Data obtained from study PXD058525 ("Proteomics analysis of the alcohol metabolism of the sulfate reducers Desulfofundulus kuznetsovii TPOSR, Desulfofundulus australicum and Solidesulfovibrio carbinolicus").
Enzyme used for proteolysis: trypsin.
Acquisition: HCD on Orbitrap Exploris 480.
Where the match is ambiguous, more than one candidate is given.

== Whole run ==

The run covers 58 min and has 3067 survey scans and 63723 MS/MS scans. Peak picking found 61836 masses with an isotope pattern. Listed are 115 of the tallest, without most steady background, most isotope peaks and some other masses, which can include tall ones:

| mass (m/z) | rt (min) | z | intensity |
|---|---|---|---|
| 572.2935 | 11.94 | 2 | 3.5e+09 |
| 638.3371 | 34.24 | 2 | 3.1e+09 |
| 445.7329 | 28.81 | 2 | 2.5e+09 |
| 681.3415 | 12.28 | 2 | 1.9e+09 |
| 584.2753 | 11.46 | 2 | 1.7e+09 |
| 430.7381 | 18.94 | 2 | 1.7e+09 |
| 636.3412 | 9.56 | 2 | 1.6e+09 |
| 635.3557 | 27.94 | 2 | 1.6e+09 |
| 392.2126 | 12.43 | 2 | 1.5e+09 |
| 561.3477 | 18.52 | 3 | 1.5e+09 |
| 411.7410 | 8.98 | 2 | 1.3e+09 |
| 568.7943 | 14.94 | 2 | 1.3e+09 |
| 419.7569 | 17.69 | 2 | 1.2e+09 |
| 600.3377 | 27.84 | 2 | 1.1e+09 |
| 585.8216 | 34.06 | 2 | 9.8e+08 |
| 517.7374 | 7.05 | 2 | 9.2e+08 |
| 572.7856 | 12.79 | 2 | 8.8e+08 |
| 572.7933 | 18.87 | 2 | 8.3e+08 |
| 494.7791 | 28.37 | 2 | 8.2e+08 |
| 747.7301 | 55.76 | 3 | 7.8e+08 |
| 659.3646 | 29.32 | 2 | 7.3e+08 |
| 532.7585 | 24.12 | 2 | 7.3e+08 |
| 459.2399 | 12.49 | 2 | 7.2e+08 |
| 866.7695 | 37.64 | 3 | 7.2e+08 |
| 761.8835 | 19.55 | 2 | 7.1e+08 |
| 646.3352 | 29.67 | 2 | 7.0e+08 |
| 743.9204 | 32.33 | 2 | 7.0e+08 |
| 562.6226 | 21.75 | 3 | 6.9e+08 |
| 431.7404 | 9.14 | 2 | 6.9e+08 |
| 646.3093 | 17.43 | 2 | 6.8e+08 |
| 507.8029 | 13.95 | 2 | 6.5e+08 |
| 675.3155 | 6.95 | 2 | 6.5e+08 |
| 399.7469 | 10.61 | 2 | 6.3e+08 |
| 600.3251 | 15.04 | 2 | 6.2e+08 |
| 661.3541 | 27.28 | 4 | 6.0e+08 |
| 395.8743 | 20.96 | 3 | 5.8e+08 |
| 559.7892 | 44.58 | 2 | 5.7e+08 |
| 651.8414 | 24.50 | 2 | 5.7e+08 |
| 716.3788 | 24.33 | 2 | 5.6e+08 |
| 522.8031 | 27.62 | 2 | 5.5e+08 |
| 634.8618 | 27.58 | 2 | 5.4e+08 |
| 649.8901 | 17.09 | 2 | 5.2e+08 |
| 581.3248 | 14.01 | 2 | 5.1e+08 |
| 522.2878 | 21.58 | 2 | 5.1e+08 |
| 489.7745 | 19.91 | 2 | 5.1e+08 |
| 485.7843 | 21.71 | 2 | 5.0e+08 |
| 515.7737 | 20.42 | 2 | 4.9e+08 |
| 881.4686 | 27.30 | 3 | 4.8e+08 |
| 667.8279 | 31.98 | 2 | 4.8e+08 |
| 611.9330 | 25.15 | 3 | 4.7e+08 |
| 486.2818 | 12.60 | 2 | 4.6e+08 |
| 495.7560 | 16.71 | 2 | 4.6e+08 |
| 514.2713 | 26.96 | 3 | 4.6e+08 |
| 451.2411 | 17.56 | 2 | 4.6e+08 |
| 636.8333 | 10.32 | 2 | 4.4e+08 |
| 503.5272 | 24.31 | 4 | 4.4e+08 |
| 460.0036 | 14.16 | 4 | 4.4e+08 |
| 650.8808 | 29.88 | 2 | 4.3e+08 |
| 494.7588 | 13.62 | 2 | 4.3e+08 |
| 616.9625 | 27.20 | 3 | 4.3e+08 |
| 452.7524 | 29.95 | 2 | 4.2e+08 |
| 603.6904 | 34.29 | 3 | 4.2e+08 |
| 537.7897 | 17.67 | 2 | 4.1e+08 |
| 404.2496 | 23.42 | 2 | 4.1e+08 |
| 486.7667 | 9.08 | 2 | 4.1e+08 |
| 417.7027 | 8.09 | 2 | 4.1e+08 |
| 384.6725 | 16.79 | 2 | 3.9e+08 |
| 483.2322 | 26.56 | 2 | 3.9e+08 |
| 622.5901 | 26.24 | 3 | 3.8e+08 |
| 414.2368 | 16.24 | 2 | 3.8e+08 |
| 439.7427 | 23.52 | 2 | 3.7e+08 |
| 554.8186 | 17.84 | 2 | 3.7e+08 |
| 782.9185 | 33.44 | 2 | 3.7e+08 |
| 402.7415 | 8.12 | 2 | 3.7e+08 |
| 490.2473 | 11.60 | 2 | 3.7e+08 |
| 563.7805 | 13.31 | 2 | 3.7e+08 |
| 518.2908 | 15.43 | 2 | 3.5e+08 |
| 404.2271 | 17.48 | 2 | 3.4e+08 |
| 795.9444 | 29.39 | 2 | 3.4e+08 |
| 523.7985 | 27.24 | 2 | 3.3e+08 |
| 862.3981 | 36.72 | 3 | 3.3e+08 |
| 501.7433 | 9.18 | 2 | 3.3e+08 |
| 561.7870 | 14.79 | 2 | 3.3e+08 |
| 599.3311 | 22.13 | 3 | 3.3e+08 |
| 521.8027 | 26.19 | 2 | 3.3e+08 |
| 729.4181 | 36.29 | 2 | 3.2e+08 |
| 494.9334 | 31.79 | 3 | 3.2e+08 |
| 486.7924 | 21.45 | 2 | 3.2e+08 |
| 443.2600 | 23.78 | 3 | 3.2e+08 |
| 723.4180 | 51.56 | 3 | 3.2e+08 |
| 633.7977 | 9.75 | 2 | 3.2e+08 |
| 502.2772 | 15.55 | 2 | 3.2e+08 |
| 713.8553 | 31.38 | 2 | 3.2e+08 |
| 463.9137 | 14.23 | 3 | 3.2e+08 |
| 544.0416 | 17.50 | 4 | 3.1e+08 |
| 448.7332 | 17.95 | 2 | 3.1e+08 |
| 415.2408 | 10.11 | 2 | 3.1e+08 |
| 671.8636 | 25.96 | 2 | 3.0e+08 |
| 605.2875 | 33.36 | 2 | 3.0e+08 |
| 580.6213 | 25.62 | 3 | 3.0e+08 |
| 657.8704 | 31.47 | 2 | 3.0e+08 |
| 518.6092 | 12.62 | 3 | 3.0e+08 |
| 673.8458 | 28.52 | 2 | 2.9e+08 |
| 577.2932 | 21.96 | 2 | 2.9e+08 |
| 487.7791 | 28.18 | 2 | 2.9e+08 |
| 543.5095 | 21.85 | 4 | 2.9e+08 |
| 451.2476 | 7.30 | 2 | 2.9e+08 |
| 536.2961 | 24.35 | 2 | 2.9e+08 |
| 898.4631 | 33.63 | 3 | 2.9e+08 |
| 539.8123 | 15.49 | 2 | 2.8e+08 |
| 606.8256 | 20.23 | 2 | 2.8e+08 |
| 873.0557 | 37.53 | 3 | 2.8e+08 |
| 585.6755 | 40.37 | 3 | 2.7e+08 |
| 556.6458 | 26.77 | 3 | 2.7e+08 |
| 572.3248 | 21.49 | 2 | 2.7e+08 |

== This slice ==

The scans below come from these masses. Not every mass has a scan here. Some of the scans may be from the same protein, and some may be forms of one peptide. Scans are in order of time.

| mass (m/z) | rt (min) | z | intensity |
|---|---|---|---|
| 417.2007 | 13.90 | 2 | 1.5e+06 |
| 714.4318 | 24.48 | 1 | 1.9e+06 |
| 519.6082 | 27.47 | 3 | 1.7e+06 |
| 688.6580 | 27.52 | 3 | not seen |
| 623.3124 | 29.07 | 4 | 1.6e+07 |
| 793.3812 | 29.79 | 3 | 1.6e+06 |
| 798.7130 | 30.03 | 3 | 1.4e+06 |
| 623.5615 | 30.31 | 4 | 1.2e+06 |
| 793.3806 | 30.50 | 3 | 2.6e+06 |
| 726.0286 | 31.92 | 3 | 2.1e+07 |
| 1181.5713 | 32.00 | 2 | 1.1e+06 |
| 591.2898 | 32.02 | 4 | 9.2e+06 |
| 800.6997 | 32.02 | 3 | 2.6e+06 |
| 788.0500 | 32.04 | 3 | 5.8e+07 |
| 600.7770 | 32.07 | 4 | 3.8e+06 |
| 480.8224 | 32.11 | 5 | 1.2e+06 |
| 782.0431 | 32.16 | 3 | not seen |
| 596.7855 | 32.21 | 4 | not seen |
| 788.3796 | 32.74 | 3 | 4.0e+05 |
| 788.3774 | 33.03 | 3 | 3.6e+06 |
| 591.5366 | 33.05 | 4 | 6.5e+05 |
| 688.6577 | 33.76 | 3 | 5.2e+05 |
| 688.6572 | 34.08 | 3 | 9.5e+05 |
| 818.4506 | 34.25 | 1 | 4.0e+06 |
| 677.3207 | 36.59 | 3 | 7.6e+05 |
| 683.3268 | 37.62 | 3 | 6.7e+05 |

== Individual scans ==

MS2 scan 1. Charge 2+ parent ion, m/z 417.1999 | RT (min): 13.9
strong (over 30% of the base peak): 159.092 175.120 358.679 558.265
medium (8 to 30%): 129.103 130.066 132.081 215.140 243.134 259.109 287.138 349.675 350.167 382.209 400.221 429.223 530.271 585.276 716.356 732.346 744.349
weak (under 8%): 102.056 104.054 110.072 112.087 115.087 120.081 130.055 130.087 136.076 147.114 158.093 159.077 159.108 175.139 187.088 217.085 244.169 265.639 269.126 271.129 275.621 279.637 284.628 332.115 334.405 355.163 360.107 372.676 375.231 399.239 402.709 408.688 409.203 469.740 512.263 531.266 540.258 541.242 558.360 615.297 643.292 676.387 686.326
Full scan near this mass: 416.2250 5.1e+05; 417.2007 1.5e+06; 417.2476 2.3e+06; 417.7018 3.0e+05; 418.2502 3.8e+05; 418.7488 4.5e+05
Peptide matches:
* TGRNEWA - strong
Source protein: Aldehyde ferredoxin oxidoreductase (C3Y92_00790, A0A4V0YQC8, Solidesulfovibrio carbinolicus)
Peak assignments: 558.265 (b5+) | 159.092 (immonium W) | 530.271 (a5+) | 744.349 (b6+) | 732.346 (y6+) | 429.223 (b4+) | 716.356 (a6+) | 372.676 (b6++) | 541.242 (b5-NH3+) | 408.688 (parent-NH3++) | 159.077 (b2+) | 279.637 (b5++) | 540.258 (b5-H2O+) | 112.087 (immonium R-NH3) | 102.056 (immonium E)

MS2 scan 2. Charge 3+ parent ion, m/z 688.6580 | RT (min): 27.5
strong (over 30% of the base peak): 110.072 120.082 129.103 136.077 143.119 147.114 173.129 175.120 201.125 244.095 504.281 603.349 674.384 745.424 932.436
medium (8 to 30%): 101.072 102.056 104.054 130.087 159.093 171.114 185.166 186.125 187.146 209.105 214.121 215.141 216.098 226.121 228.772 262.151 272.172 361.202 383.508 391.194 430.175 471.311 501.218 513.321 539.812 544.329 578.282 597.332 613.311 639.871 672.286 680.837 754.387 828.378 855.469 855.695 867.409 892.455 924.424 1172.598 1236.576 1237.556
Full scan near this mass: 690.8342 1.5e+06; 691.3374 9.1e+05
Peptide matches:
* NEWANNVGGETM[+15.9949]AAVIESR - very strong
Source protein: Aldehyde ferredoxin oxidoreductase (C3Y92_00790, A0A4V0YQC8, Solidesulfovibrio carbinolicus)
Peak assignments: 745.424 (y7+) | 504.281 (y4+) | 674.384 (y6+) | 603.349 (y5+) | 175.120 (y1+) | 244.095 (b2+) | 1172.598 (y12-CH4SO+) | 391.194 (y3+) | 102.056 (immonium E) | 262.151 (y2+) | 104.054 (immonium M) | 159.093 (immonium W) | 430.175 (b3+) | 1236.576 (y12+) | 214.121 (int VGG) | 892.455 (y8+) | 828.378 (b7+) | 501.218 (b4+) | 216.098 (a2+)

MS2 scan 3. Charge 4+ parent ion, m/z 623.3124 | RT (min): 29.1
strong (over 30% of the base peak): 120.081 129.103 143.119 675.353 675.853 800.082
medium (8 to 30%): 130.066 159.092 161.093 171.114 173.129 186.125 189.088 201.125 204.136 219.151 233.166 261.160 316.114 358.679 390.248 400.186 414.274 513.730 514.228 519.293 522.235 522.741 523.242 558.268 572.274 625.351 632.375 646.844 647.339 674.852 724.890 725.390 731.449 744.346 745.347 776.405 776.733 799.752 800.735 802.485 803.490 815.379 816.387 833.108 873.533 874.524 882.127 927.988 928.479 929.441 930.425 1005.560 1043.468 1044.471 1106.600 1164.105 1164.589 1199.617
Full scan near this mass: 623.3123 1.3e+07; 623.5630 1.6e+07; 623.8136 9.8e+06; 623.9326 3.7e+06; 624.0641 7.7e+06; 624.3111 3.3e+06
Peptide matches:
* TGRNEWANNVGGETMAAVIESRK - strong
Source protein: Aldehyde ferredoxin oxidoreductase (C3Y92_00790, A0A4V0YQC8, Solidesulfovibrio carbinolicus)
Peak assignments: 129.103 (y1-H2O+) | 632.375 (y5+) | 803.490 (y7+ 13C) | 802.485 (y7+) | 873.533 (y8+) | 159.092 (immonium W) | 731.449 (y6+) | 674.852 (y13++) | 815.379 (b7+) | 929.441 (b8+) | 558.268 (b5+) | 744.346 (b6+) | 519.293 (y4+) | 390.248 (y3+) | 522.235 (b9++) | 1043.468 (b9+) | 513.730 (b9-NH3++)

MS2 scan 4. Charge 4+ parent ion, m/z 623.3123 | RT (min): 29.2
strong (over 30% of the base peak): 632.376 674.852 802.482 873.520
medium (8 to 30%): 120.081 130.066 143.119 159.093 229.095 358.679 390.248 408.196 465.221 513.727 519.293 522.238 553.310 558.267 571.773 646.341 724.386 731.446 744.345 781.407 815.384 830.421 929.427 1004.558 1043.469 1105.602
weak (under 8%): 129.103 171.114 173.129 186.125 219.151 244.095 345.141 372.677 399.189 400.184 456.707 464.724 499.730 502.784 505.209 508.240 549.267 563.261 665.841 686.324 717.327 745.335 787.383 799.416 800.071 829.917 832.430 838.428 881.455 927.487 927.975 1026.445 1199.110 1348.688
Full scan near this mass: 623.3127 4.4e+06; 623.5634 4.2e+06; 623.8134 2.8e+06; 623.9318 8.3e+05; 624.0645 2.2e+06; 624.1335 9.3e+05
The same precursor as scan 3 and at about the same time. Recurring here: scan 3's b9++, y3+, y4+, y5+, y6+, y7+, y8+ and y13++.
Peptide matches:
* TGRNEWANNVGGETMAAVIESRK - very strong
Source protein: Aldehyde ferredoxin oxidoreductase (C3Y92_00790, A0A4V0YQC8, Solidesulfovibrio carbinolicus)
Peak assignments: 674.852 (y13++) | 632.376 (y5+) | 802.482 (y7+) | 873.520 (y8+) | 522.238 (b9++) | 731.446 (y6+) | 143.119 (int AV-CO) | 815.384 (b7+) | 1043.469 (b9+) | 519.293 (y4+) | 929.427 (b8+) | 744.345 (b6+) | 513.727 (b9-NH3++) | 724.386 (y14++) | 558.267 (b5+) | 159.093 (immonium W) | 646.341 (y12++) | 1004.558 (y9+) | 571.773 (b10++) | 553.310 (y10++) | 465.221 (b8++) | 390.248 (y3+) | 408.196 (b7++) | 781.407 (y15++) | 1105.602 (y10+) | 830.421 (y16-NH3++ 13C) | 229.095 (int NN) | 1026.445 (b9-NH3+) | 171.114 (int AV) | 372.677 (b6++) | 345.141 (int GGET) | 129.103 (y1-H2O+) | 456.707 (b8-NH3++) | 829.917 (y16-NH3++) | 665.841 (y13-H2O++) | 502.784 (y9++) | 1348.688 (y13+) | 838.428 (y16++) | 244.095 (int NE) | 563.261 (b10-NH3++) | 399.189 (b7-H2O++)

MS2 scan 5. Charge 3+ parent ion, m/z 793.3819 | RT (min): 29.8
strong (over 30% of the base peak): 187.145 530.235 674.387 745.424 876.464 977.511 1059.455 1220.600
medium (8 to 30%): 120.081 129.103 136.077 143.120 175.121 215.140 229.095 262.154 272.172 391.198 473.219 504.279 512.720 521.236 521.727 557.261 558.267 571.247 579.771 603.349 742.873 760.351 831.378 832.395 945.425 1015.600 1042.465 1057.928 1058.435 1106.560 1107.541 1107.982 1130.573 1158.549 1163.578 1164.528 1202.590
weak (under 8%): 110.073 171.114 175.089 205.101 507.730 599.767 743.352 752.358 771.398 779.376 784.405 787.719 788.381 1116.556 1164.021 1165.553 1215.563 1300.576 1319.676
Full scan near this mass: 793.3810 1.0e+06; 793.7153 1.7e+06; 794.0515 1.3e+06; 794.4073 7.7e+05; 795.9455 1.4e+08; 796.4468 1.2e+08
Against scan 2, this peptide measures about 314.17 Da heavier. Shared peaks include scan 2's y1+, y2+, y3+, y4+, y5+, y6+ and y7+. Moved by the same mass: that scan's b2+ to 558.267 (b5+ here).
Peptide matches:
* TGRNEW[+15.9949]ANNVGGETMAAVIESR - very strong
Source protein: Aldehyde ferredoxin oxidoreductase (C3Y92_00790, A0A4V0YQC8, Solidesulfovibrio carbinolicus)
Peak assignments: 1220.600 (y12+) | 745.424 (y7+) | 674.387 (y6+) | 977.511 (y9+) | 876.464 (y8+) | 530.235 (b9++) | 1059.455 (b9+) | 521.727 (b9-NH3++) | 558.267 (b5+) | 504.279 (y4+) | 603.349 (y5+) | 579.771 (b10++) | 945.425 (b8+) | 1163.578 (y11+) | 571.247 (b10-NH3++) | 831.378 (b7+) | 521.236 (b9-H2O++) | 1158.549 (b10+) | 391.198 (y3+) | 262.154 (y2+) | 760.351 (b6+) | 175.121 (y1+) | 1202.590 (y12-H2O+) | 473.219 (b8++) | 1106.560 (y10+) | 143.120 (int AV-CO) | 229.095 (int NN) | 171.114 (int AV) | 1215.563 (b11+) | 1319.676 (y13+) | 599.767 (b11-NH3++) | 787.719 (parent-NH3+++)

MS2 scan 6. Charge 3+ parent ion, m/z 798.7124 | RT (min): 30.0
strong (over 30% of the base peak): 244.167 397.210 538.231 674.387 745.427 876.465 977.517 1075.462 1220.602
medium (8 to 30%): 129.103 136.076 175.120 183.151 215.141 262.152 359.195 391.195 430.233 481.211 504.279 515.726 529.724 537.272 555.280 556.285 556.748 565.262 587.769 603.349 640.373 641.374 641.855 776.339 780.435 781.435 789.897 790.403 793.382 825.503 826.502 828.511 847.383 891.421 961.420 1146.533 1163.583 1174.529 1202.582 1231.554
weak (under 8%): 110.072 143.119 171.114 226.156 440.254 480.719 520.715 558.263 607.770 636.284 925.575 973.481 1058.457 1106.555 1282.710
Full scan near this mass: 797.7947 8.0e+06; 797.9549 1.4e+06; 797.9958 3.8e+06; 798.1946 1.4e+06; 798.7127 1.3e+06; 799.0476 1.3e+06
Compared with scan 5, this peptide measures about 15.99 Da heavier. Recurring here: scan 5's y5+, y6+, y7+, y8+, y9+, y10+, y11+ and y12+. Shifted by that mass, divided by the ion's charge: scan 5's b6+ to 776.339, b7+ to 847.383, b8+ to 961.420, b8++ to 481.211, b9+ to 1075.462.
Peptide matches:
* TGRNEW[+31.9898]ANNVGGETMAAVIESR - strong
Source protein: Aldehyde ferredoxin oxidoreductase (C3Y92_00790, A0A4V0YQC8, Solidesulfovibrio carbinolicus)
Peak assignments: 1220.602 (y12+) | 745.427 (y7+) | 538.231 (b9++) | 674.387 (y6+) | 977.517 (y9+) | 1075.462 (b9+) | 876.465 (y8+) | 529.724 (b9-NH3++) | 587.769 (b10++) | 603.349 (y5+) | 504.279 (y4+) | 961.420 (b8+) | 1163.583 (y11+) | 1174.529 (b10+) | 262.152 (y2+) | 481.211 (b8++) | 847.383 (b7+) | 391.195 (y3+) | 776.339 (b6+) | 1202.582 (y12-H2O+) | 1146.533 (a10+) | 1231.554 (b11+) | 175.120 (y1+) | 607.770 (b11-NH3++) | 1106.555 (y10+) | 143.119 (int AV-CO) | 558.263 (b5+) | 171.114 (int AV) | 636.284 (b12-NH3++)

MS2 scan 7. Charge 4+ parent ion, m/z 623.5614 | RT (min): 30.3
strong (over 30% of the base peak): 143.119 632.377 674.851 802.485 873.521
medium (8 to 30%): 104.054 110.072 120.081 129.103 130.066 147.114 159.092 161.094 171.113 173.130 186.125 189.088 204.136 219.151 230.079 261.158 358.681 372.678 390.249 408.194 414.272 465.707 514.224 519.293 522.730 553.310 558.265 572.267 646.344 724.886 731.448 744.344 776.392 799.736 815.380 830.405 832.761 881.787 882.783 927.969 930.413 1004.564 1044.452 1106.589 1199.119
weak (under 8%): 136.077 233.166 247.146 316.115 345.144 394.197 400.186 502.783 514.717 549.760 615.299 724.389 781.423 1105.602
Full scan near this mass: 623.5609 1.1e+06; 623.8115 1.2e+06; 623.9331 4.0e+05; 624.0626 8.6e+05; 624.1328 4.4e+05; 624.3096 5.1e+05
Relative to scan 3, this peptide measures about 1.00 Da heavier. The peaks in common include scan 3's b7+, y3+, y4+, y5+, y6+, y7+, y8+ and y13++. Shifted by that mass, divided by the ion's charge: that scan's b9+ to 1044.452, b9++ to 522.730.
Peptide matches:
* TGRNEWAN[+0.9840]NVGGETMAAVIESRK - very strong
Source protein: Aldehyde ferredoxin oxidoreductase (C3Y92_00790, A0A4V0YQC8, Solidesulfovibrio carbinolicus)
Peak assignments: 674.851 (y13++) | 143.119 (int AV-CO) | 873.521 (y8+) | 632.377 (y5+) | 802.485 (y7+) | 129.103 (y1-H2O+) | 1044.452 (b9+) | 930.413 (b8+) | 558.265 (b5+) | 731.448 (y6+) | 522.730 (b9++) | 171.113 (int AV) | 159.092 (immonium W) | 519.293 (y4+) | 744.344 (b6+) | 465.707 (b8++) | 815.380 (b7+) | 572.267 (b10++) | 230.079 (int N[+0.9840]N) | 646.344 (y12++) | 724.886 (y14++ 13C) | 372.678 (b6++) | 1004.564 (y9+) | 408.194 (b7++) | 514.224 (b9-NH3++) | 553.310 (y10++) | 830.405 (y16-NH3++) | 390.249 (y3+) | 147.114 (y1+) | 104.054 (immonium M) | 400.186 (int AN[+0.9840]NV) | 724.389 (y14++) | 345.144 (int GGET) | 1105.602 (y10+) | 502.783 (y9++)

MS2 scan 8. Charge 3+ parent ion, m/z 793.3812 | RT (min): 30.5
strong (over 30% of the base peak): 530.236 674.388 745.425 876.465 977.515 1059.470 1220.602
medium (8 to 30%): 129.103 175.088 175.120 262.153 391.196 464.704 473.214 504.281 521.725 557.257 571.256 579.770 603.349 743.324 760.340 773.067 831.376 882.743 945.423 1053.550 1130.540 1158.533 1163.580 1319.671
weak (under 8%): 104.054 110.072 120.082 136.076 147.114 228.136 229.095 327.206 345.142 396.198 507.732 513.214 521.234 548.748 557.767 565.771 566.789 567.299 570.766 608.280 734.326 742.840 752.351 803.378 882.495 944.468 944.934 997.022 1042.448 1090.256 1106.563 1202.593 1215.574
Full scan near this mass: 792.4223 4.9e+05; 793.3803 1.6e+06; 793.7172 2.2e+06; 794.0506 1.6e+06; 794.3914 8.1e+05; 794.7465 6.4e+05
The same precursor as scan 5. Recurring here: that scan's y6+, y7+, y8+, y9+, y10+, y11+, y12+ and y13+.
Peptide matches:
* TGRNEW[+15.9949]ANNVGGETMAAVIESR - very strong
Source protein: Aldehyde ferredoxin oxidoreductase (C3Y92_00790, A0A4V0YQC8, Solidesulfovibrio carbinolicus)
Peak assignments: 1220.602 (y12+) | 745.425 (y7+) | 674.388 (y6+) | 530.236 (b9++) | 1059.470 (b9+) | 876.465 (y8+) | 977.515 (y9+) | 945.423 (b8+) | 521.725 (b9-NH3++) | 579.770 (b10++) | 603.349 (y5+) | 504.281 (y4+) | 831.376 (b7+) | 1163.580 (y11+) | 760.340 (b6+) | 262.153 (y2+) | 1158.533 (b10+) | 473.214 (b8++) | 1130.540 (y21-NH3++) | 571.256 (b10-NH3++) | 391.196 (y3+) | 464.704 (b8-NH3++) | 175.120 (y1+) | 1319.671 (y13+) | 1106.563 (y10+) | 1202.593 (y12-H2O+) | 742.840 (b14-H2O++) | 229.095 (int NN) | 1042.448 (b9-NH3+) | 521.234 (b9-H2O++) | 345.142 (int GGET) | 104.054 (immonium M) | 570.766 (b10-H2O++) | 608.280 (b11++)

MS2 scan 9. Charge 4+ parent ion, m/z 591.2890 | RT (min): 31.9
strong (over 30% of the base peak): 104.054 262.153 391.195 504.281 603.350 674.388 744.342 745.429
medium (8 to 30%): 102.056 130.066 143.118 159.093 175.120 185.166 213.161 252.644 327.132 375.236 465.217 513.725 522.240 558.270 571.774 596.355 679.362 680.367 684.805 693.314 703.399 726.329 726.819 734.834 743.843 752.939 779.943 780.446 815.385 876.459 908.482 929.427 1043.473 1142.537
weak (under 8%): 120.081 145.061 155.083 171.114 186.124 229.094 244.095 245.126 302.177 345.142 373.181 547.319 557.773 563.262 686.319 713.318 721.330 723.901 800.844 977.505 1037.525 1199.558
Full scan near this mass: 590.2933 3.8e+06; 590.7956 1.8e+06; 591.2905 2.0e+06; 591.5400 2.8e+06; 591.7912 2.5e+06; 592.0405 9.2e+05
Against scan 8, the neutral mass is about 15.99 Da lighter. The peaks in common include that scan's y2+, y3+, y4+, y5+, y6+, y7+, y8+ and y9+. Moved by the same mass, divided by the ion's charge: that scan's b6+ to 744.342, b7+ to 815.385, b8+ to 929.427, b8++ to 465.217, b9+ to 1043.473.
Peptide matches:
* TGRNEWANNVGGETMAAVIESR - very strong
Source protein: Aldehyde ferredoxin oxidoreductase (C3Y92_00790, A0A4V0YQC8, Solidesulfovibrio carbinolicus)
Peak assignments: 504.281 (y4+) | 603.350 (y5+) | 674.388 (y6+) | 745.429 (y7+) | 391.195 (y3+) | 744.342 (b6+) | 104.054 (immonium M) | 262.153 (y2+) | 522.240 (b9++) | 571.774 (b10++) | 734.834 (b14-H2O++) | 743.843 (b14++) | 815.385 (b7+) | 1043.473 (b9+) | 185.166 (int VI-CO) | 558.270 (b5+) | 1142.537 (b10+) | 175.120 (y1+) | 929.427 (b8+) | 102.056 (immonium E) | 876.459 (y8+) | 143.118 (int AV-CO) | 726.329 (b6-H2O+) | 213.161 (int VI) | 252.644 (y4++) | 693.314 (b13++) | 159.093 (immonium W) | 513.725 (b9-NH3++) | 465.217 (b8++) | 684.805 (b13-NH3++) | 977.505 (y9+) | 171.114 (int AV) | 302.177 (y5++) | 345.142 (int GGET) | 563.262 (b10-NH3++) | 229.094 (int NN) | 800.844 (b15-NH3++) | 244.095 (int NE) | 245.126 (y2-NH3+) | 373.181 (y3-H2O+) | 1199.558 (b11+)

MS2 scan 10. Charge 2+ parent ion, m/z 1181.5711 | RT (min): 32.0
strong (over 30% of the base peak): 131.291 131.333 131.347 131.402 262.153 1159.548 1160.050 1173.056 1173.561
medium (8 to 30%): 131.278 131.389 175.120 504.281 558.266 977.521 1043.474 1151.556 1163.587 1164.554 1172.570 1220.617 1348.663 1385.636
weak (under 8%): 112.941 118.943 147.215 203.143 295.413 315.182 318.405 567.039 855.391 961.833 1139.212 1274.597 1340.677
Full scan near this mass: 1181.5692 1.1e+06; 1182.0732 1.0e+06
The same neutral mass as scan 9, at another charge and at about the same time. Recurring here: scan 9's b5+, b9+, y1+, y2+, y4+ and y9+.
Peptide matches:
* TGRNEWANNVGGETMAAVIESR - strong
Source protein: Aldehyde ferredoxin oxidoreductase (C3Y92_00790, A0A4V0YQC8, Solidesulfovibrio carbinolicus)
Peak assignments: 1173.561 (parent-NH3++ 13C) | 1173.056 (parent-NH3++) | 262.153 (y2+) | 558.266 (b5+) | 1172.570 (parent-H2O++) | 175.120 (y1+) | 1220.617 (y12+) | 504.281 (y4+) | 977.521 (y9+) | 1385.636 (b13+) | 1043.474 (b9+) | 1163.587 (y11+) | 315.182 (b3+)

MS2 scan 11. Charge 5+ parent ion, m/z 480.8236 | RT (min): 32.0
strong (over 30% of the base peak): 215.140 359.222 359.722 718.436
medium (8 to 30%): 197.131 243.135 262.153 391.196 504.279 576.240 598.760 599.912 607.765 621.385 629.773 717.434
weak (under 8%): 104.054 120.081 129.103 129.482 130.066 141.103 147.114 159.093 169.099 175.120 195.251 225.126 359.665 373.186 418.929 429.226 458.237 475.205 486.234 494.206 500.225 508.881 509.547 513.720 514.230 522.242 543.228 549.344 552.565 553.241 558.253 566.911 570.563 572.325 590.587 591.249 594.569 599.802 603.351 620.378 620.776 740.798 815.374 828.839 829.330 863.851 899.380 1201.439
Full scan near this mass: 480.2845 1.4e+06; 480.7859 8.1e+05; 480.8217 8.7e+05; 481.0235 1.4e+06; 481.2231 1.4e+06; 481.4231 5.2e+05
Compared with scan 10, the neutral mass is about 37.95 Da heavier. Recurring here: scan 10's b5+, y1+, y2+ and y4+.
Peptide matches:
* TGRNEWANNVGGETMAAVIESR and a potassium ion in place of a proton (+37.956 Da), position not fixed by the fragments - strong
Source protein: Aldehyde ferredoxin oxidoreductase (C3Y92_00790, A0A4V0YQC8, Solidesulfovibrio carbinolicus)
Peak assignments: 391.196 (y3+) | 504.279 (y4+) | 629.773 (y12++) | 262.153 (y2+) | 863.851 (b16++) | 603.351 (y5+) | 159.093 (immonium W) | 104.054 (immonium M) | 558.253 (b5+) | 175.120 (y1+) | 620.776 (y12-H2O++) | 429.226 (b4+) | 513.720 (b9-NH3++) | 373.186 (y3-H2O+) | 815.374 (b7+) | 899.380 (b17++) | 522.242 (b9++)

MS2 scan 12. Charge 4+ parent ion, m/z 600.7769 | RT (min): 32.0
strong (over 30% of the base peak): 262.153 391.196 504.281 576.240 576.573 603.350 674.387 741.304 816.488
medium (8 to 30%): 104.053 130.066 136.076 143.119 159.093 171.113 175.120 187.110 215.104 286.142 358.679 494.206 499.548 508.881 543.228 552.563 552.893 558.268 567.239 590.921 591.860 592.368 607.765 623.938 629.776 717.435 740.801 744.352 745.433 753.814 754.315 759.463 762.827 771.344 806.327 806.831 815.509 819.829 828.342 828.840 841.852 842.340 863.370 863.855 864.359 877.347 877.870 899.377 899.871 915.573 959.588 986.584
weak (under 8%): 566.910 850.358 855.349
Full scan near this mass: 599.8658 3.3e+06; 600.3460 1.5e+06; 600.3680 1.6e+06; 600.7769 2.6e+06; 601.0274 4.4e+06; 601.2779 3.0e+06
Same neutral mass as scan 11, in a different charge state and at about the same time. Shared peaks include that scan's b16++, b17++, y1+, y2+, y3+, y4+, y5+ and y12++.
Peptide matches:
* TGRNEWANNVGGETMAAVIESR + a potassium ion in place of a proton (+37.956 Da) (site open) - strong
Source protein: Aldehyde ferredoxin oxidoreductase (C3Y92_00790, A0A4V0YQC8, Solidesulfovibrio carbinolicus)
Peak assignments: 504.281 (y4+) | 674.387 (y6+) | 391.196 (y3+) | 603.350 (y5+) | 262.153 (y2+) | 864.359 (b16++ 13C) | 899.871 (b17++ 13C) | 104.053 (immonium M) | 828.840 (b15++ 13C) | 863.855 (b16++) | 899.377 (b17++) | 143.119 (int AV-CO) | 629.776 (y12++) | 828.342 (b15++) | 754.315 (b14-H2O++ 13C) | 558.268 (b5+) | 175.120 (y1+) | 762.827 (b14++) | 159.093 (immonium W) | 753.814 (b14-H2O++) | 819.829 (b15-NH3++) | 744.352 (b6+) | 171.113 (int AV) | 855.349 (b16-NH3++)

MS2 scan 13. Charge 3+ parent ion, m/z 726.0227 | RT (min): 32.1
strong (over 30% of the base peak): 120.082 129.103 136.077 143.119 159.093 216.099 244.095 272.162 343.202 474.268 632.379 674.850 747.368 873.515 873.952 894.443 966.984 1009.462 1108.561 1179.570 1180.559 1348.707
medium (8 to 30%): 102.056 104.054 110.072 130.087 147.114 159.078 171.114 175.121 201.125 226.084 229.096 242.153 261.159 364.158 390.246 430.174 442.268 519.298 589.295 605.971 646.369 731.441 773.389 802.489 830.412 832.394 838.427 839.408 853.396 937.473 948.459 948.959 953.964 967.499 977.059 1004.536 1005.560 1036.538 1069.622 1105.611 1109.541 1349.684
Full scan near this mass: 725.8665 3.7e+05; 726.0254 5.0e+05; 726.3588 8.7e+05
Relative to scan 4, the neutral mass is about 314.17 Da lighter. Shared peaks include scan 4's y6+, y7+, y8+, y9+, y10+, y13+, y13++ and y16++. Shifted by that mass: scan 4's b5+ to 244.095 (b2+ here), b6+ to 430.174 (b3+ here).
Peptide matches:
* NEWANNVGGETMAAVIESRK - very strong
Source protein: Aldehyde ferredoxin oxidoreductase (C3Y92_00790, A0A4V0YQC8, Solidesulfovibrio carbinolicus)
Peak assignments: 129.103 (y1-H2O+) | 159.093 (immonium W) | 674.850 (y13++) | 244.095 (b2+) | 632.379 (y5+) | 873.952 (y17++) | 873.515 (y8+) | 1348.707 (y13+) | 216.099 (a2+) | 966.984 (y18++) | 802.489 (y7+) | 838.427 (y16++) | 1105.611 (y10+) | 430.174 (b3+) | 731.441 (y6+) | 102.056 (immonium E) | 519.298 (y4+) | 226.084 (b2-H2O+) | 147.114 (y1+) | 130.087 (y1-NH3+) | 242.153 (int AAV) | 390.246 (y3+) | 104.054 (immonium M) | 1004.536 (y9+)

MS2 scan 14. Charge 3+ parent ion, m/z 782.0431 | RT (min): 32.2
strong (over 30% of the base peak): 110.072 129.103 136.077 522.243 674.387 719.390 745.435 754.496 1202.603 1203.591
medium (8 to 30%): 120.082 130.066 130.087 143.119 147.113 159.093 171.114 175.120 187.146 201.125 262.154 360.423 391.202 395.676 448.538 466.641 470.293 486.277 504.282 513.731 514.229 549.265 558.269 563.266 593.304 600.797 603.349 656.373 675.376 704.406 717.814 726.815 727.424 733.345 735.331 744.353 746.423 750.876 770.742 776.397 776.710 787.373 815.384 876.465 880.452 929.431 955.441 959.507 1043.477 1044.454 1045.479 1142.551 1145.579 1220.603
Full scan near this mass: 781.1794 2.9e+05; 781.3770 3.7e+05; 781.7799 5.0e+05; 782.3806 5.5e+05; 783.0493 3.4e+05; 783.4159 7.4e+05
Against scan 9, this peptide measures about 18.02 Da lighter. The peaks in common include that scan's y1+, y2+, y3+, y4+, y5+, y6+, y7+ and y8+. Shifted by that mass: scan 9's y9+ to 959.507.
Peptide matches:
* TGRNEWANNVGGET[-18.0106]MAAVIESR - strong
Source protein: Aldehyde ferredoxin oxidoreductase (C3Y92_00790, A0A4V0YQC8, Solidesulfovibrio carbinolicus)
Peak assignments: 1202.603 (y12+) | 745.435 (y7+) | 674.387 (y6+) | 522.243 (b9++) | 815.384 (b7+) | 603.349 (y5+) | 744.353 (b6+) | 1043.477 (b9+) | 727.424 (y7-H2O+) | 558.269 (b5+) | 656.373 (y6-H2O+) | 959.507 (y9+) | 175.120 (y1+) | 504.282 (y4+) | 929.431 (b8+) | 486.277 (y4-H2O+) | 876.465 (y8+) | 262.154 (y2+) | 1142.551 (b10+) | 159.093 (immonium W) | 1145.579 (y11+) | 513.731 (b9-NH3++) | 391.202 (y3+) | 563.266 (b10-NH3++)

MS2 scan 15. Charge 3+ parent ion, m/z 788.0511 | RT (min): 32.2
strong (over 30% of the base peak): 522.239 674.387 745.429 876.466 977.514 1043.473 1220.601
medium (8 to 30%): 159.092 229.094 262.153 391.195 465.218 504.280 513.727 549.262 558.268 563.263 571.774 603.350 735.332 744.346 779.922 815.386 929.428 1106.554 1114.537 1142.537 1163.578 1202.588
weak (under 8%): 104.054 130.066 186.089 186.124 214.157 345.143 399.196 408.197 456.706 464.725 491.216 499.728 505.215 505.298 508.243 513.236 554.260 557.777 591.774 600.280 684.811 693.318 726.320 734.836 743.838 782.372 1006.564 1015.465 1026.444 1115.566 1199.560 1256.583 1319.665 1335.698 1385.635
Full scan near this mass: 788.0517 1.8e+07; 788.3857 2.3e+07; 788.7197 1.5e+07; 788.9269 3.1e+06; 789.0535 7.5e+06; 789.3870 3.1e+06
The same neutral mass as scan 10, at another charge and at about the same time. Recurring here: that scan's b5+, b9+, b13+, y2+, y4+, y9+, y11+ and y12+.
Peptide matches:
* TGRNEWANNVGGETMAAVIESR - very strong
Source protein: Aldehyde ferredoxin oxidoreductase (C3Y92_00790, A0A4V0YQC8, Solidesulfovibrio carbinolicus)
Peak assignments: 1220.601 (y12+) | 745.429 (y7+) | 674.387 (y6+) | 522.239 (b9++) | 977.514 (y9+) | 1043.473 (b9+) | 876.466 (y8+) | 513.727 (b9-NH3++) | 504.280 (y4+) | 603.350 (y5+) | 815.386 (b7+) | 744.346 (b6+) | 929.428 (b8+) | 1163.578 (y11+) | 571.774 (b10++) | 1142.537 (b10+) | 558.268 (b5+) | 262.153 (y2+) | 465.218 (b8++) | 391.195 (y3+) | 1106.554 (y10+) | 563.263 (b10-NH3++) | 159.092 (immonium W) | 735.332 (b14-NH3++) | 229.094 (int NN) | 1202.588 (y12-H2O+) | 743.838 (b14++) | 1199.560 (b11+) | 734.836 (b14-H2O++) | 456.706 (b8-NH3++) | 591.774 (b11-NH3++) | 1319.665 (y13+) | 1385.635 (b13+) | 513.236 (b9-H2O++) | 1026.444 (b9-NH3+) | 684.811 (b13-NH3++) | 782.372 (parent-NH3+++) | 408.197 (b7++) | 345.143 (int GGET) | 186.089 (int AN) | 693.318 (b13++) | 1256.583 (b12+) | 600.280 (b11++) | 104.054 (immonium M)

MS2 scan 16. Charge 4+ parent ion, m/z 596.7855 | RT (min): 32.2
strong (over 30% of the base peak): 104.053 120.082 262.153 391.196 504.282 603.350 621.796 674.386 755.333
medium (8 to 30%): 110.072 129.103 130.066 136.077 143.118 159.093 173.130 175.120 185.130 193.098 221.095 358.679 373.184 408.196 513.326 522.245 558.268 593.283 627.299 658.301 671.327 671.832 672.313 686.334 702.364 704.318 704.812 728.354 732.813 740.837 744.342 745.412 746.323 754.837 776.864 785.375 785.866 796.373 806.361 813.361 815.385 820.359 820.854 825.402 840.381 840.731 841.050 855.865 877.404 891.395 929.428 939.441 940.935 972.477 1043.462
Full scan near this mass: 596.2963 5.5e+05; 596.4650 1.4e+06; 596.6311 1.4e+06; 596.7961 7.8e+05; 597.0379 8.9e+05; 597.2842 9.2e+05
Relative to scan 15, this peptide measures about 21.98 Da heavier. Shared peaks include scan 15's b9+, b9++, y2+, y3+, y4+, y5+, y6+ and y7+. Moved by the same mass, divided by the ion's charge: that scan's b13++ to 704.318, b14++ to 754.837.
Peptide matches:
* TGRNEWANNVGGETMAAVIESR + a sodium ion in place of a proton (+21.982 Da) (site open) - strong
Source protein: Aldehyde ferredoxin oxidoreductase (C3Y92_00790, A0A4V0YQC8, Solidesulfovibrio carbinolicus)
Peak assignments: 621.796 (y12++) | 504.282 (y4+) | 603.350 (y5+) | 674.386 (y6+) | 391.196 (y3+) | 755.333 (b14++ 13C) | 262.153 (y2+) | 104.053 (immonium M) | 754.837 (b14++) | 820.854 (b15++ 13C) | 744.342 (b6+) | 891.395 (b17++) | 815.385 (b7+) | 159.093 (immonium W) | 855.865 (b16++) | 820.359 (b15++) | 785.375 (y15++) | 558.268 (b5+) | 522.245 (b9++) | 671.832 (y13++ 13C) | 745.412 (y7+) | 671.327 (y13++) | 728.354 (y14++) | 704.318 (b13++) | 746.323 (b14-NH3++) | 929.428 (b8+) | 373.184 (y3-H2O+) | 175.120 (y1+) | 776.864 (y15-NH3++) | 1043.462 (b9+) | 940.935 (b18++) | 593.283 (y11++) | 408.196 (b7++)

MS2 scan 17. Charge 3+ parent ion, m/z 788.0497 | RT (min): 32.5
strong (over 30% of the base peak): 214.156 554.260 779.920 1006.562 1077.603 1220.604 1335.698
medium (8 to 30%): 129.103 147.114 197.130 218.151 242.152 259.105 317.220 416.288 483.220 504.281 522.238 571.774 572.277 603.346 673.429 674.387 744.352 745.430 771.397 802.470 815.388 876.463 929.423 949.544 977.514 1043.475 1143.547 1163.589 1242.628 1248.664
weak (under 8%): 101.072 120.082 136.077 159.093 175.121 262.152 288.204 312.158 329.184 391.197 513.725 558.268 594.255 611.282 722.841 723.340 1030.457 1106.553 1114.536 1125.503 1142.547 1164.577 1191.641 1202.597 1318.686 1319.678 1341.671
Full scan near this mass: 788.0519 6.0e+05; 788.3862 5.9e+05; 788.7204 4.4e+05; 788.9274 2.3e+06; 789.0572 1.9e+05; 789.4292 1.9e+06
The same neutral mass as scan 10, at another charge and at about the same time. Recurring here: that scan's b5+, b9+, y1+, y2+, y4+, y9+, y11+ and y12+.
Peptide matches:
* TGRNEWANNVGGETMAAVIESR - very strong
Source protein: Aldehyde ferredoxin oxidoreductase (C3Y92_00790, A0A4V0YQC8, Solidesulfovibrio carbinolicus)
Peak assignments: 1220.604 (y12+) | 745.430 (y7+) | 674.387 (y6+) | 522.238 (b9++) | 876.463 (y8+) | 977.514 (y9+) | 1043.475 (b9+) | 603.346 (y5+) | 744.352 (b6+) | 504.281 (y4+) | 815.388 (b7+) | 572.277 (b10++ 13C) | 929.423 (b8+) | 1163.589 (y11+) | 571.774 (b10++) | 513.725 (b9-NH3++) | 329.184 (y6-NH3++) | 1142.547 (b10+) | 159.093 (immonium W) | 262.152 (y2+) | 1319.678 (y13+) | 391.197 (y3+) | 558.268 (b5+) | 175.121 (y1+) | 1125.503 (b10-NH3+) | 1106.553 (y10+) | 1202.597 (y12-H2O+)
Likely interfering peptide: QISGNAGFEGSIVVAK/2 at m/z 788.93, with 147.114 (y1+) | 218.151 (y2+) | 242.152 (b2+) | 317.220 (y3+) | 416.288 (y4+) | 673.429 (y7+) | 802.470 (y8+) | 949.544 (y9+) | 1006.562 (y10+) | 1077.603 (y11+) | 1191.641 (y12+) | 1248.664 (y13+) | 1335.698 (y14+)

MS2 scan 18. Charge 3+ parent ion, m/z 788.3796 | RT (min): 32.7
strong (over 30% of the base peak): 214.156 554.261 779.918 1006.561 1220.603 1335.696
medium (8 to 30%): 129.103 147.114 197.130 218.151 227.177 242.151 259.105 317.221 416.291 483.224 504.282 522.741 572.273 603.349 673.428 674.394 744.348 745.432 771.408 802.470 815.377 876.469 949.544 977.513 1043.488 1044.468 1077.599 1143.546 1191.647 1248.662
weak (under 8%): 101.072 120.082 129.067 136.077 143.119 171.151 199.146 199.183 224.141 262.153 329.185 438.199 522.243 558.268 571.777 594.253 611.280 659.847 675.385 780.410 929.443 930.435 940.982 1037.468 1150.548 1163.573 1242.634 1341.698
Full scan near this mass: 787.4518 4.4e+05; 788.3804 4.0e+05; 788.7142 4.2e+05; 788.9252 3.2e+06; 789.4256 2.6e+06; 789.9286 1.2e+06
Peptide matches:
* TGRNEWANN[+0.9840]VGGETMAAVIESR - weak
* TGRNEWANNVGGETMAAVIESR as its M+1 isotope - weak
* TGRNEWAN[+0.9840]NVGGETMAAVIESR - very weak
Source protein: Aldehyde ferredoxin oxidoreductase (C3Y92_00790, A0A4V0YQC8, Solidesulfovibrio carbinolicus)
Peak assignments (first sequence): 1220.603 (y12+) | 745.432 (y7+) | 674.394 (y6+) | 242.151 (int AAV) | 977.513 (y9+) | 876.469 (y8+) | 815.377 (b7+) | 1143.546 (b10+) | 744.348 (b6+) | 504.282 (y4+) | 1044.468 (b9+) | 603.349 (y5+) | 522.741 (b9++) | 572.273 (b10++) | 558.268 (b5+) | 329.185 (y6-NH3++) | 930.435 (b18++) | 1163.573 (y11+) | 929.443 (b8+) | 262.153 (y2+)

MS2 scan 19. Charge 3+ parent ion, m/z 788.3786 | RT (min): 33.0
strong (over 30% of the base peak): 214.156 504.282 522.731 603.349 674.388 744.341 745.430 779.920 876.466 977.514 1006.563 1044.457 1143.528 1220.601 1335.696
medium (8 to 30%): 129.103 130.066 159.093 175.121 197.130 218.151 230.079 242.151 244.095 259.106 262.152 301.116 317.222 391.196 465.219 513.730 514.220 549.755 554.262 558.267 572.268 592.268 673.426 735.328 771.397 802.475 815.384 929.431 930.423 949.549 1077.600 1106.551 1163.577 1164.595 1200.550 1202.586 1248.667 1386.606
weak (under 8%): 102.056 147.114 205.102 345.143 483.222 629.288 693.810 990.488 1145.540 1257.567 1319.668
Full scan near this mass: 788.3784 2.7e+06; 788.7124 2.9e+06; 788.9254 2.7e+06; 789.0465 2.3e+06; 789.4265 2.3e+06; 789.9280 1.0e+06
Against scan 15, the neutral mass is about 0.98 Da heavier. Recurring here: scan 15's y6+, y7+, y8+, y9+, y10+, y11+, y12+ and y13+. Shifted by that mass, divided by the ion's charge: scan 15's b9+ to 1044.457, b9++ to 522.731, b10+ to 1143.528, b10++ to 572.268, b11+ to 1200.550.
Peptide matches:
* TGRNEWANN[+0.9840]VGGETMAAVIESR - very strong
Source protein: Aldehyde ferredoxin oxidoreductase (C3Y92_00790, A0A4V0YQC8, Solidesulfovibrio carbinolicus)
Peak assignments: 1220.601 (y12+) | 745.430 (y7+) | 1044.457 (b9+) | 674.388 (y6+) | 522.731 (b9++) | 977.514 (y9+) | 876.466 (y8+) | 603.349 (y5+) | 504.282 (y4+) | 1143.528 (b10+) | 744.341 (b6+) | 815.384 (b7+) | 1163.577 (y11+) | 558.267 (b5+) | 514.220 (b9-NH3++) | 262.152 (y2+) | 391.196 (y3+) | 735.328 (b14-H2O++) | 929.431 (b8+) | 242.151 (int AAV) | 1200.550 (b11+) | 1106.551 (y10+) | 159.093 (immonium W) | 572.268 (b10++) | 1386.606 (b13+) | 930.423 (b18++) | 1202.586 (y12-H2O+) | 301.116 (int ANN[+0.9840]) | 230.079 (int NN[+0.9840]) | 513.730 (b9-H2O++) | 592.268 (b11-NH3++) | 175.121 (y1+) | 244.095 (int NE) | 465.219 (b8++) | 345.143 (int GGET) | 693.810 (b13++) | 1257.567 (b12+) | 629.288 (b12++) | 102.056 (immonium E) | 1319.668 (y13+)

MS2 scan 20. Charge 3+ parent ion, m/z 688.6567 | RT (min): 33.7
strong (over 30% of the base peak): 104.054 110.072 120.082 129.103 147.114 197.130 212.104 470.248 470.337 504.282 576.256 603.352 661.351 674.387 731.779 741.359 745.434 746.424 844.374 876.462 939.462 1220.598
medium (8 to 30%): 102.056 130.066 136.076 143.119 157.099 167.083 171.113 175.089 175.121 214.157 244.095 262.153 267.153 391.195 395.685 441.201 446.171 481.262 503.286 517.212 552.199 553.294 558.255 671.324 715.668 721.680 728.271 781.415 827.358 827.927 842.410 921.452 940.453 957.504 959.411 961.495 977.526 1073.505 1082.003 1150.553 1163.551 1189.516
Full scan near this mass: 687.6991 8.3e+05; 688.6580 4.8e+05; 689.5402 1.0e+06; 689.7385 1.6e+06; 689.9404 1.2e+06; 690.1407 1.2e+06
Same precursor as scan 2, but 6 min later. A modification may sit on another residue here, which would move the fragments between the two sites. Recurring here: scan 2's b2+, y1+, y2+, y3+, y4+, y5+, y6+ and y7+.
Peptide matches:
* NEW[+15.9949]ANNVGGETMAAVIESR - very strong
Source protein: Aldehyde ferredoxin oxidoreductase (C3Y92_00790, A0A4V0YQC8, Solidesulfovibrio carbinolicus)
Peak assignments: 674.387 (y6+) | 745.434 (y7+) | 603.352 (y5+) | 504.282 (y4+) | 104.054 (immonium M) | 876.462 (y8+) | 1220.598 (y12+) | 844.374 (b7+) | 446.171 (b3+) | 244.095 (b2+) | 102.056 (immonium E) | 262.153 (y2+) | 977.526 (y9+) | 517.212 (b4+) | 391.195 (y3+) | 175.121 (y1+) | 1163.551 (y11+) | 728.271 (b6-NH3+)
Likely interfering peptide: QITDLLDAAGM[+15.9949]KYHVYDETIPNPTDENVHK/5 at m/z 689.54, with 147.114 (y1+) | 741.359 (y6+) | 842.410 (y7+) | 939.462 (y8+) | 1150.553 (y10+)

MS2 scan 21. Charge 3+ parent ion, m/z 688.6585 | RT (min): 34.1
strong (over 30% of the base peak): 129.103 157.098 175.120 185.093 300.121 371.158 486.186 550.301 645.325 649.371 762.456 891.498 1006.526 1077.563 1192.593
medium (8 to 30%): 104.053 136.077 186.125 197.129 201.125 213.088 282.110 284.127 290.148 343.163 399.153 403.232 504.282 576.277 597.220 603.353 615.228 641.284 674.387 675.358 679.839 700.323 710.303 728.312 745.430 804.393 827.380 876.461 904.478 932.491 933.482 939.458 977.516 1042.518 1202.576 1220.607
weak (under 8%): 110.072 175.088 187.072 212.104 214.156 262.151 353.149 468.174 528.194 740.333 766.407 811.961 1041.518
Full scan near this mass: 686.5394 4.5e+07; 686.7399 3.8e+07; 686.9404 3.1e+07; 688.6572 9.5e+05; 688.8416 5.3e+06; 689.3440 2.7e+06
Peptide matches:
* NEW[+15.9949]ANNVGGETMAAVIESR - very weak
Source protein: Aldehyde ferredoxin oxidoreductase (C3Y92_00790, A0A4V0YQC8, Solidesulfovibrio carbinolicus), if the peptide is right
Peak assignments: 175.120 (y1+) | 745.430 (y7+) | 674.387 (y6+) | 504.282 (y4+) | 603.353 (y5+) | 104.053 (immonium M) | 876.461 (y8+) | 977.516 (y9+) | 1220.607 (y12+) | 1202.576 (y12-H2O+) | 262.151 (y2+)

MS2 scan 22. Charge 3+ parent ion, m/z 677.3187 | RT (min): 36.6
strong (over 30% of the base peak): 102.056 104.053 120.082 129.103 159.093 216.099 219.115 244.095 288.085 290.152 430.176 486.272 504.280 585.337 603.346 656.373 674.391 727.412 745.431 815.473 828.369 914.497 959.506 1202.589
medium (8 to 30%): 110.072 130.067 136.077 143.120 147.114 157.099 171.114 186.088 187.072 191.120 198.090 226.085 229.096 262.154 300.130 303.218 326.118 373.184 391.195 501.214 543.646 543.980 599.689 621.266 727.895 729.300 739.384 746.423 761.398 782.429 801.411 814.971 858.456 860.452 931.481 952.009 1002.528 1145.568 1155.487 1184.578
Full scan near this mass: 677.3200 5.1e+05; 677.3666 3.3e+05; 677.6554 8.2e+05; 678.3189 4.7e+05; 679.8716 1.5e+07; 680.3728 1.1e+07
Peptide matches: unknown

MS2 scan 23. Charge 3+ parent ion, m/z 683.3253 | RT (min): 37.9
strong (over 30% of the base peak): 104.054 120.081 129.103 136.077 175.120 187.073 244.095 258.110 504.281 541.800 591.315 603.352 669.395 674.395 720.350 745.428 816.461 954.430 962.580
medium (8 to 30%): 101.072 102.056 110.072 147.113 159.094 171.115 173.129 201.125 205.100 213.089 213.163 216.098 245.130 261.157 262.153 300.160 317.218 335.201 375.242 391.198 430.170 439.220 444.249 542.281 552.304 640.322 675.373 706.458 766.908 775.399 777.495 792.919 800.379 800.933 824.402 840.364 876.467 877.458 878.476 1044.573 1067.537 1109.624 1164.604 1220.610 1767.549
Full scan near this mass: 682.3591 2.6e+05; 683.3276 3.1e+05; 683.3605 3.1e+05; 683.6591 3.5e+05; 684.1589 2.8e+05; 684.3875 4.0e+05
Against scan 20, the neutral mass is about 15.99 Da lighter. Shared peaks include that scan's y2+, y3+, y4+, y5+, y6+, y7+, y8+ and y12+. Shifted by that mass: scan 20's b3+ to 430.170.
Peptide matches:
* NEWANNVGGETMAAVIESR - very strong
Source protein: Aldehyde ferredoxin oxidoreductase (C3Y92_00790, A0A4V0YQC8, Solidesulfovibrio carbinolicus)
Peak assignments: 745.428 (y7+) | 674.395 (y6+) | 104.054 (immonium M) | 504.281 (y4+) | 603.352 (y5+) | 175.120 (y1+) | 244.095 (b2+) | 262.153 (y2+) | 159.094 (immonium W) | 391.198 (y3+) | 876.467 (y8+) | 430.170 (b3+) | 1220.610 (y12+) | 102.056 (immonium E) | 245.130 (y2-NH3+) | 216.098 (a2+)

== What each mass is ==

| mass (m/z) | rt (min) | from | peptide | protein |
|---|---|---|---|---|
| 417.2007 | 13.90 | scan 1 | TGRNEWA | Aldehyde ferredoxin oxidoreductase (A0A4V0YQC8) |
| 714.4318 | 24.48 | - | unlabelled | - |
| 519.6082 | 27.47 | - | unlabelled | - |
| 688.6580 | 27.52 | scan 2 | NEWANNVGGETM[+15.9949]AAVIESR | Aldehyde ferredoxin oxidoreductase (A0A4V0YQC8) |
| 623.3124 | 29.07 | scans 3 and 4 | TGRNEWANNVGGETMAAVIESRK | Aldehyde ferredoxin oxidoreductase (A0A4V0YQC8) |
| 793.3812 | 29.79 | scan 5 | TGRNEW[+15.9949]ANNVGGETMAAVIESR | Aldehyde ferredoxin oxidoreductase (A0A4V0YQC8) |
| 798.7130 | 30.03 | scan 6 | TGRNEW[+31.9898]ANNVGGETMAAVIESR | Aldehyde ferredoxin oxidoreductase (A0A4V0YQC8) |
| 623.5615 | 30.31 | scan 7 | TGRNEWAN[+0.9840]NVGGETMAAVIESRK | Aldehyde ferredoxin oxidoreductase (A0A4V0YQC8) |
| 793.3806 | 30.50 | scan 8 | TGRNEW[+15.9949]ANNVGGETMAAVIESR | Aldehyde ferredoxin oxidoreductase (A0A4V0YQC8) |
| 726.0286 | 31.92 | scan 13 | NEWANNVGGETMAAVIESRK | Aldehyde ferredoxin oxidoreductase (A0A4V0YQC8) |
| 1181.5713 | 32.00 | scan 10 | TGRNEWANNVGGETMAAVIESR | Aldehyde ferredoxin oxidoreductase (A0A4V0YQC8) |
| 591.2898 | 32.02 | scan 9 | TGRNEWANNVGGETMAAVIESR | Aldehyde ferredoxin oxidoreductase (A0A4V0YQC8) |
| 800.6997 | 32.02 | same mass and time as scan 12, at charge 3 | TGRNEWANNVGGETMAAVIESR with a potassium ion in place of a proton (+37.956 Da); the site is not settled | Aldehyde ferredoxin oxidoreductase (A0A4V0YQC8) |
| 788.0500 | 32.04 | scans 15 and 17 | TGRNEWANNVGGETMAAVIESR | Aldehyde ferredoxin oxidoreductase (A0A4V0YQC8) |
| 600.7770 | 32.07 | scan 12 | TGRNEWANNVGGETMAAVIESR and a potassium ion in place of a proton (+37.956 Da), position not fixed by the fragments | Aldehyde ferredoxin oxidoreductase (A0A4V0YQC8) |
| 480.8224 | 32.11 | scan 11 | TGRNEWANNVGGETMAAVIESR, carrying a potassium ion in place of a proton (+37.956 Da) at an undetermined site | Aldehyde ferredoxin oxidoreductase (A0A4V0YQC8) |
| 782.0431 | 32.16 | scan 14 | TGRNEWANNVGGET[-18.0106]MAAVIESR | Aldehyde ferredoxin oxidoreductase (A0A4V0YQC8) |
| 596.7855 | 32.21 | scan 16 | TGRNEWANNVGGETMAAVIESR with a sodium ion in place of a proton (+21.982 Da); the site is not settled | Aldehyde ferredoxin oxidoreductase (A0A4V0YQC8) |
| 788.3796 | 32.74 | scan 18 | TGRNEWANN[+0.9840]VGGETMAAVIESR (modification uncertain) | Aldehyde ferredoxin oxidoreductase (A0A4V0YQC8) |
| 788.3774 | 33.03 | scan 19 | TGRNEWANN[+0.9840]VGGETMAAVIESR | Aldehyde ferredoxin oxidoreductase (A0A4V0YQC8) |
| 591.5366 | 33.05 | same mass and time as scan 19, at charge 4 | TGRNEWANN[+0.9840]VGGETMAAVIESR | Aldehyde ferredoxin oxidoreductase (A0A4V0YQC8) |
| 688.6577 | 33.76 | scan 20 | NEW[+15.9949]ANNVGGETMAAVIESR | Aldehyde ferredoxin oxidoreductase (A0A4V0YQC8) |
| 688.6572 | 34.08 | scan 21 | NEW[+15.9949]ANNVGGETMAAVIESR (only a guess) | Aldehyde ferredoxin oxidoreductase (A0A4V0YQC8), if the peptide is right |
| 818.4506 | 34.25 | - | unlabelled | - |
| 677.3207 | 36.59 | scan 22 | unlabelled | - |
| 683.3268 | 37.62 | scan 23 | NEWANNVGGETMAAVIESR | Aldehyde ferredoxin oxidoreductase (A0A4V0YQC8) |

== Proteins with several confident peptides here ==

- Scans 1, 2, 3, 4, 5, 6, 7, 8, 9, 10, 11, 12, 13, 14, 15, 16, 17, 18, 19, 20 and 23: 5 peptides of Aldehyde ferredoxin oxidoreductase (C3Y92_00790, A0A4V0YQC8, Solidesulfovibrio carbinolicus). These scans cover residues 265-287 of its 575 residues. Scan 21 may belong here too.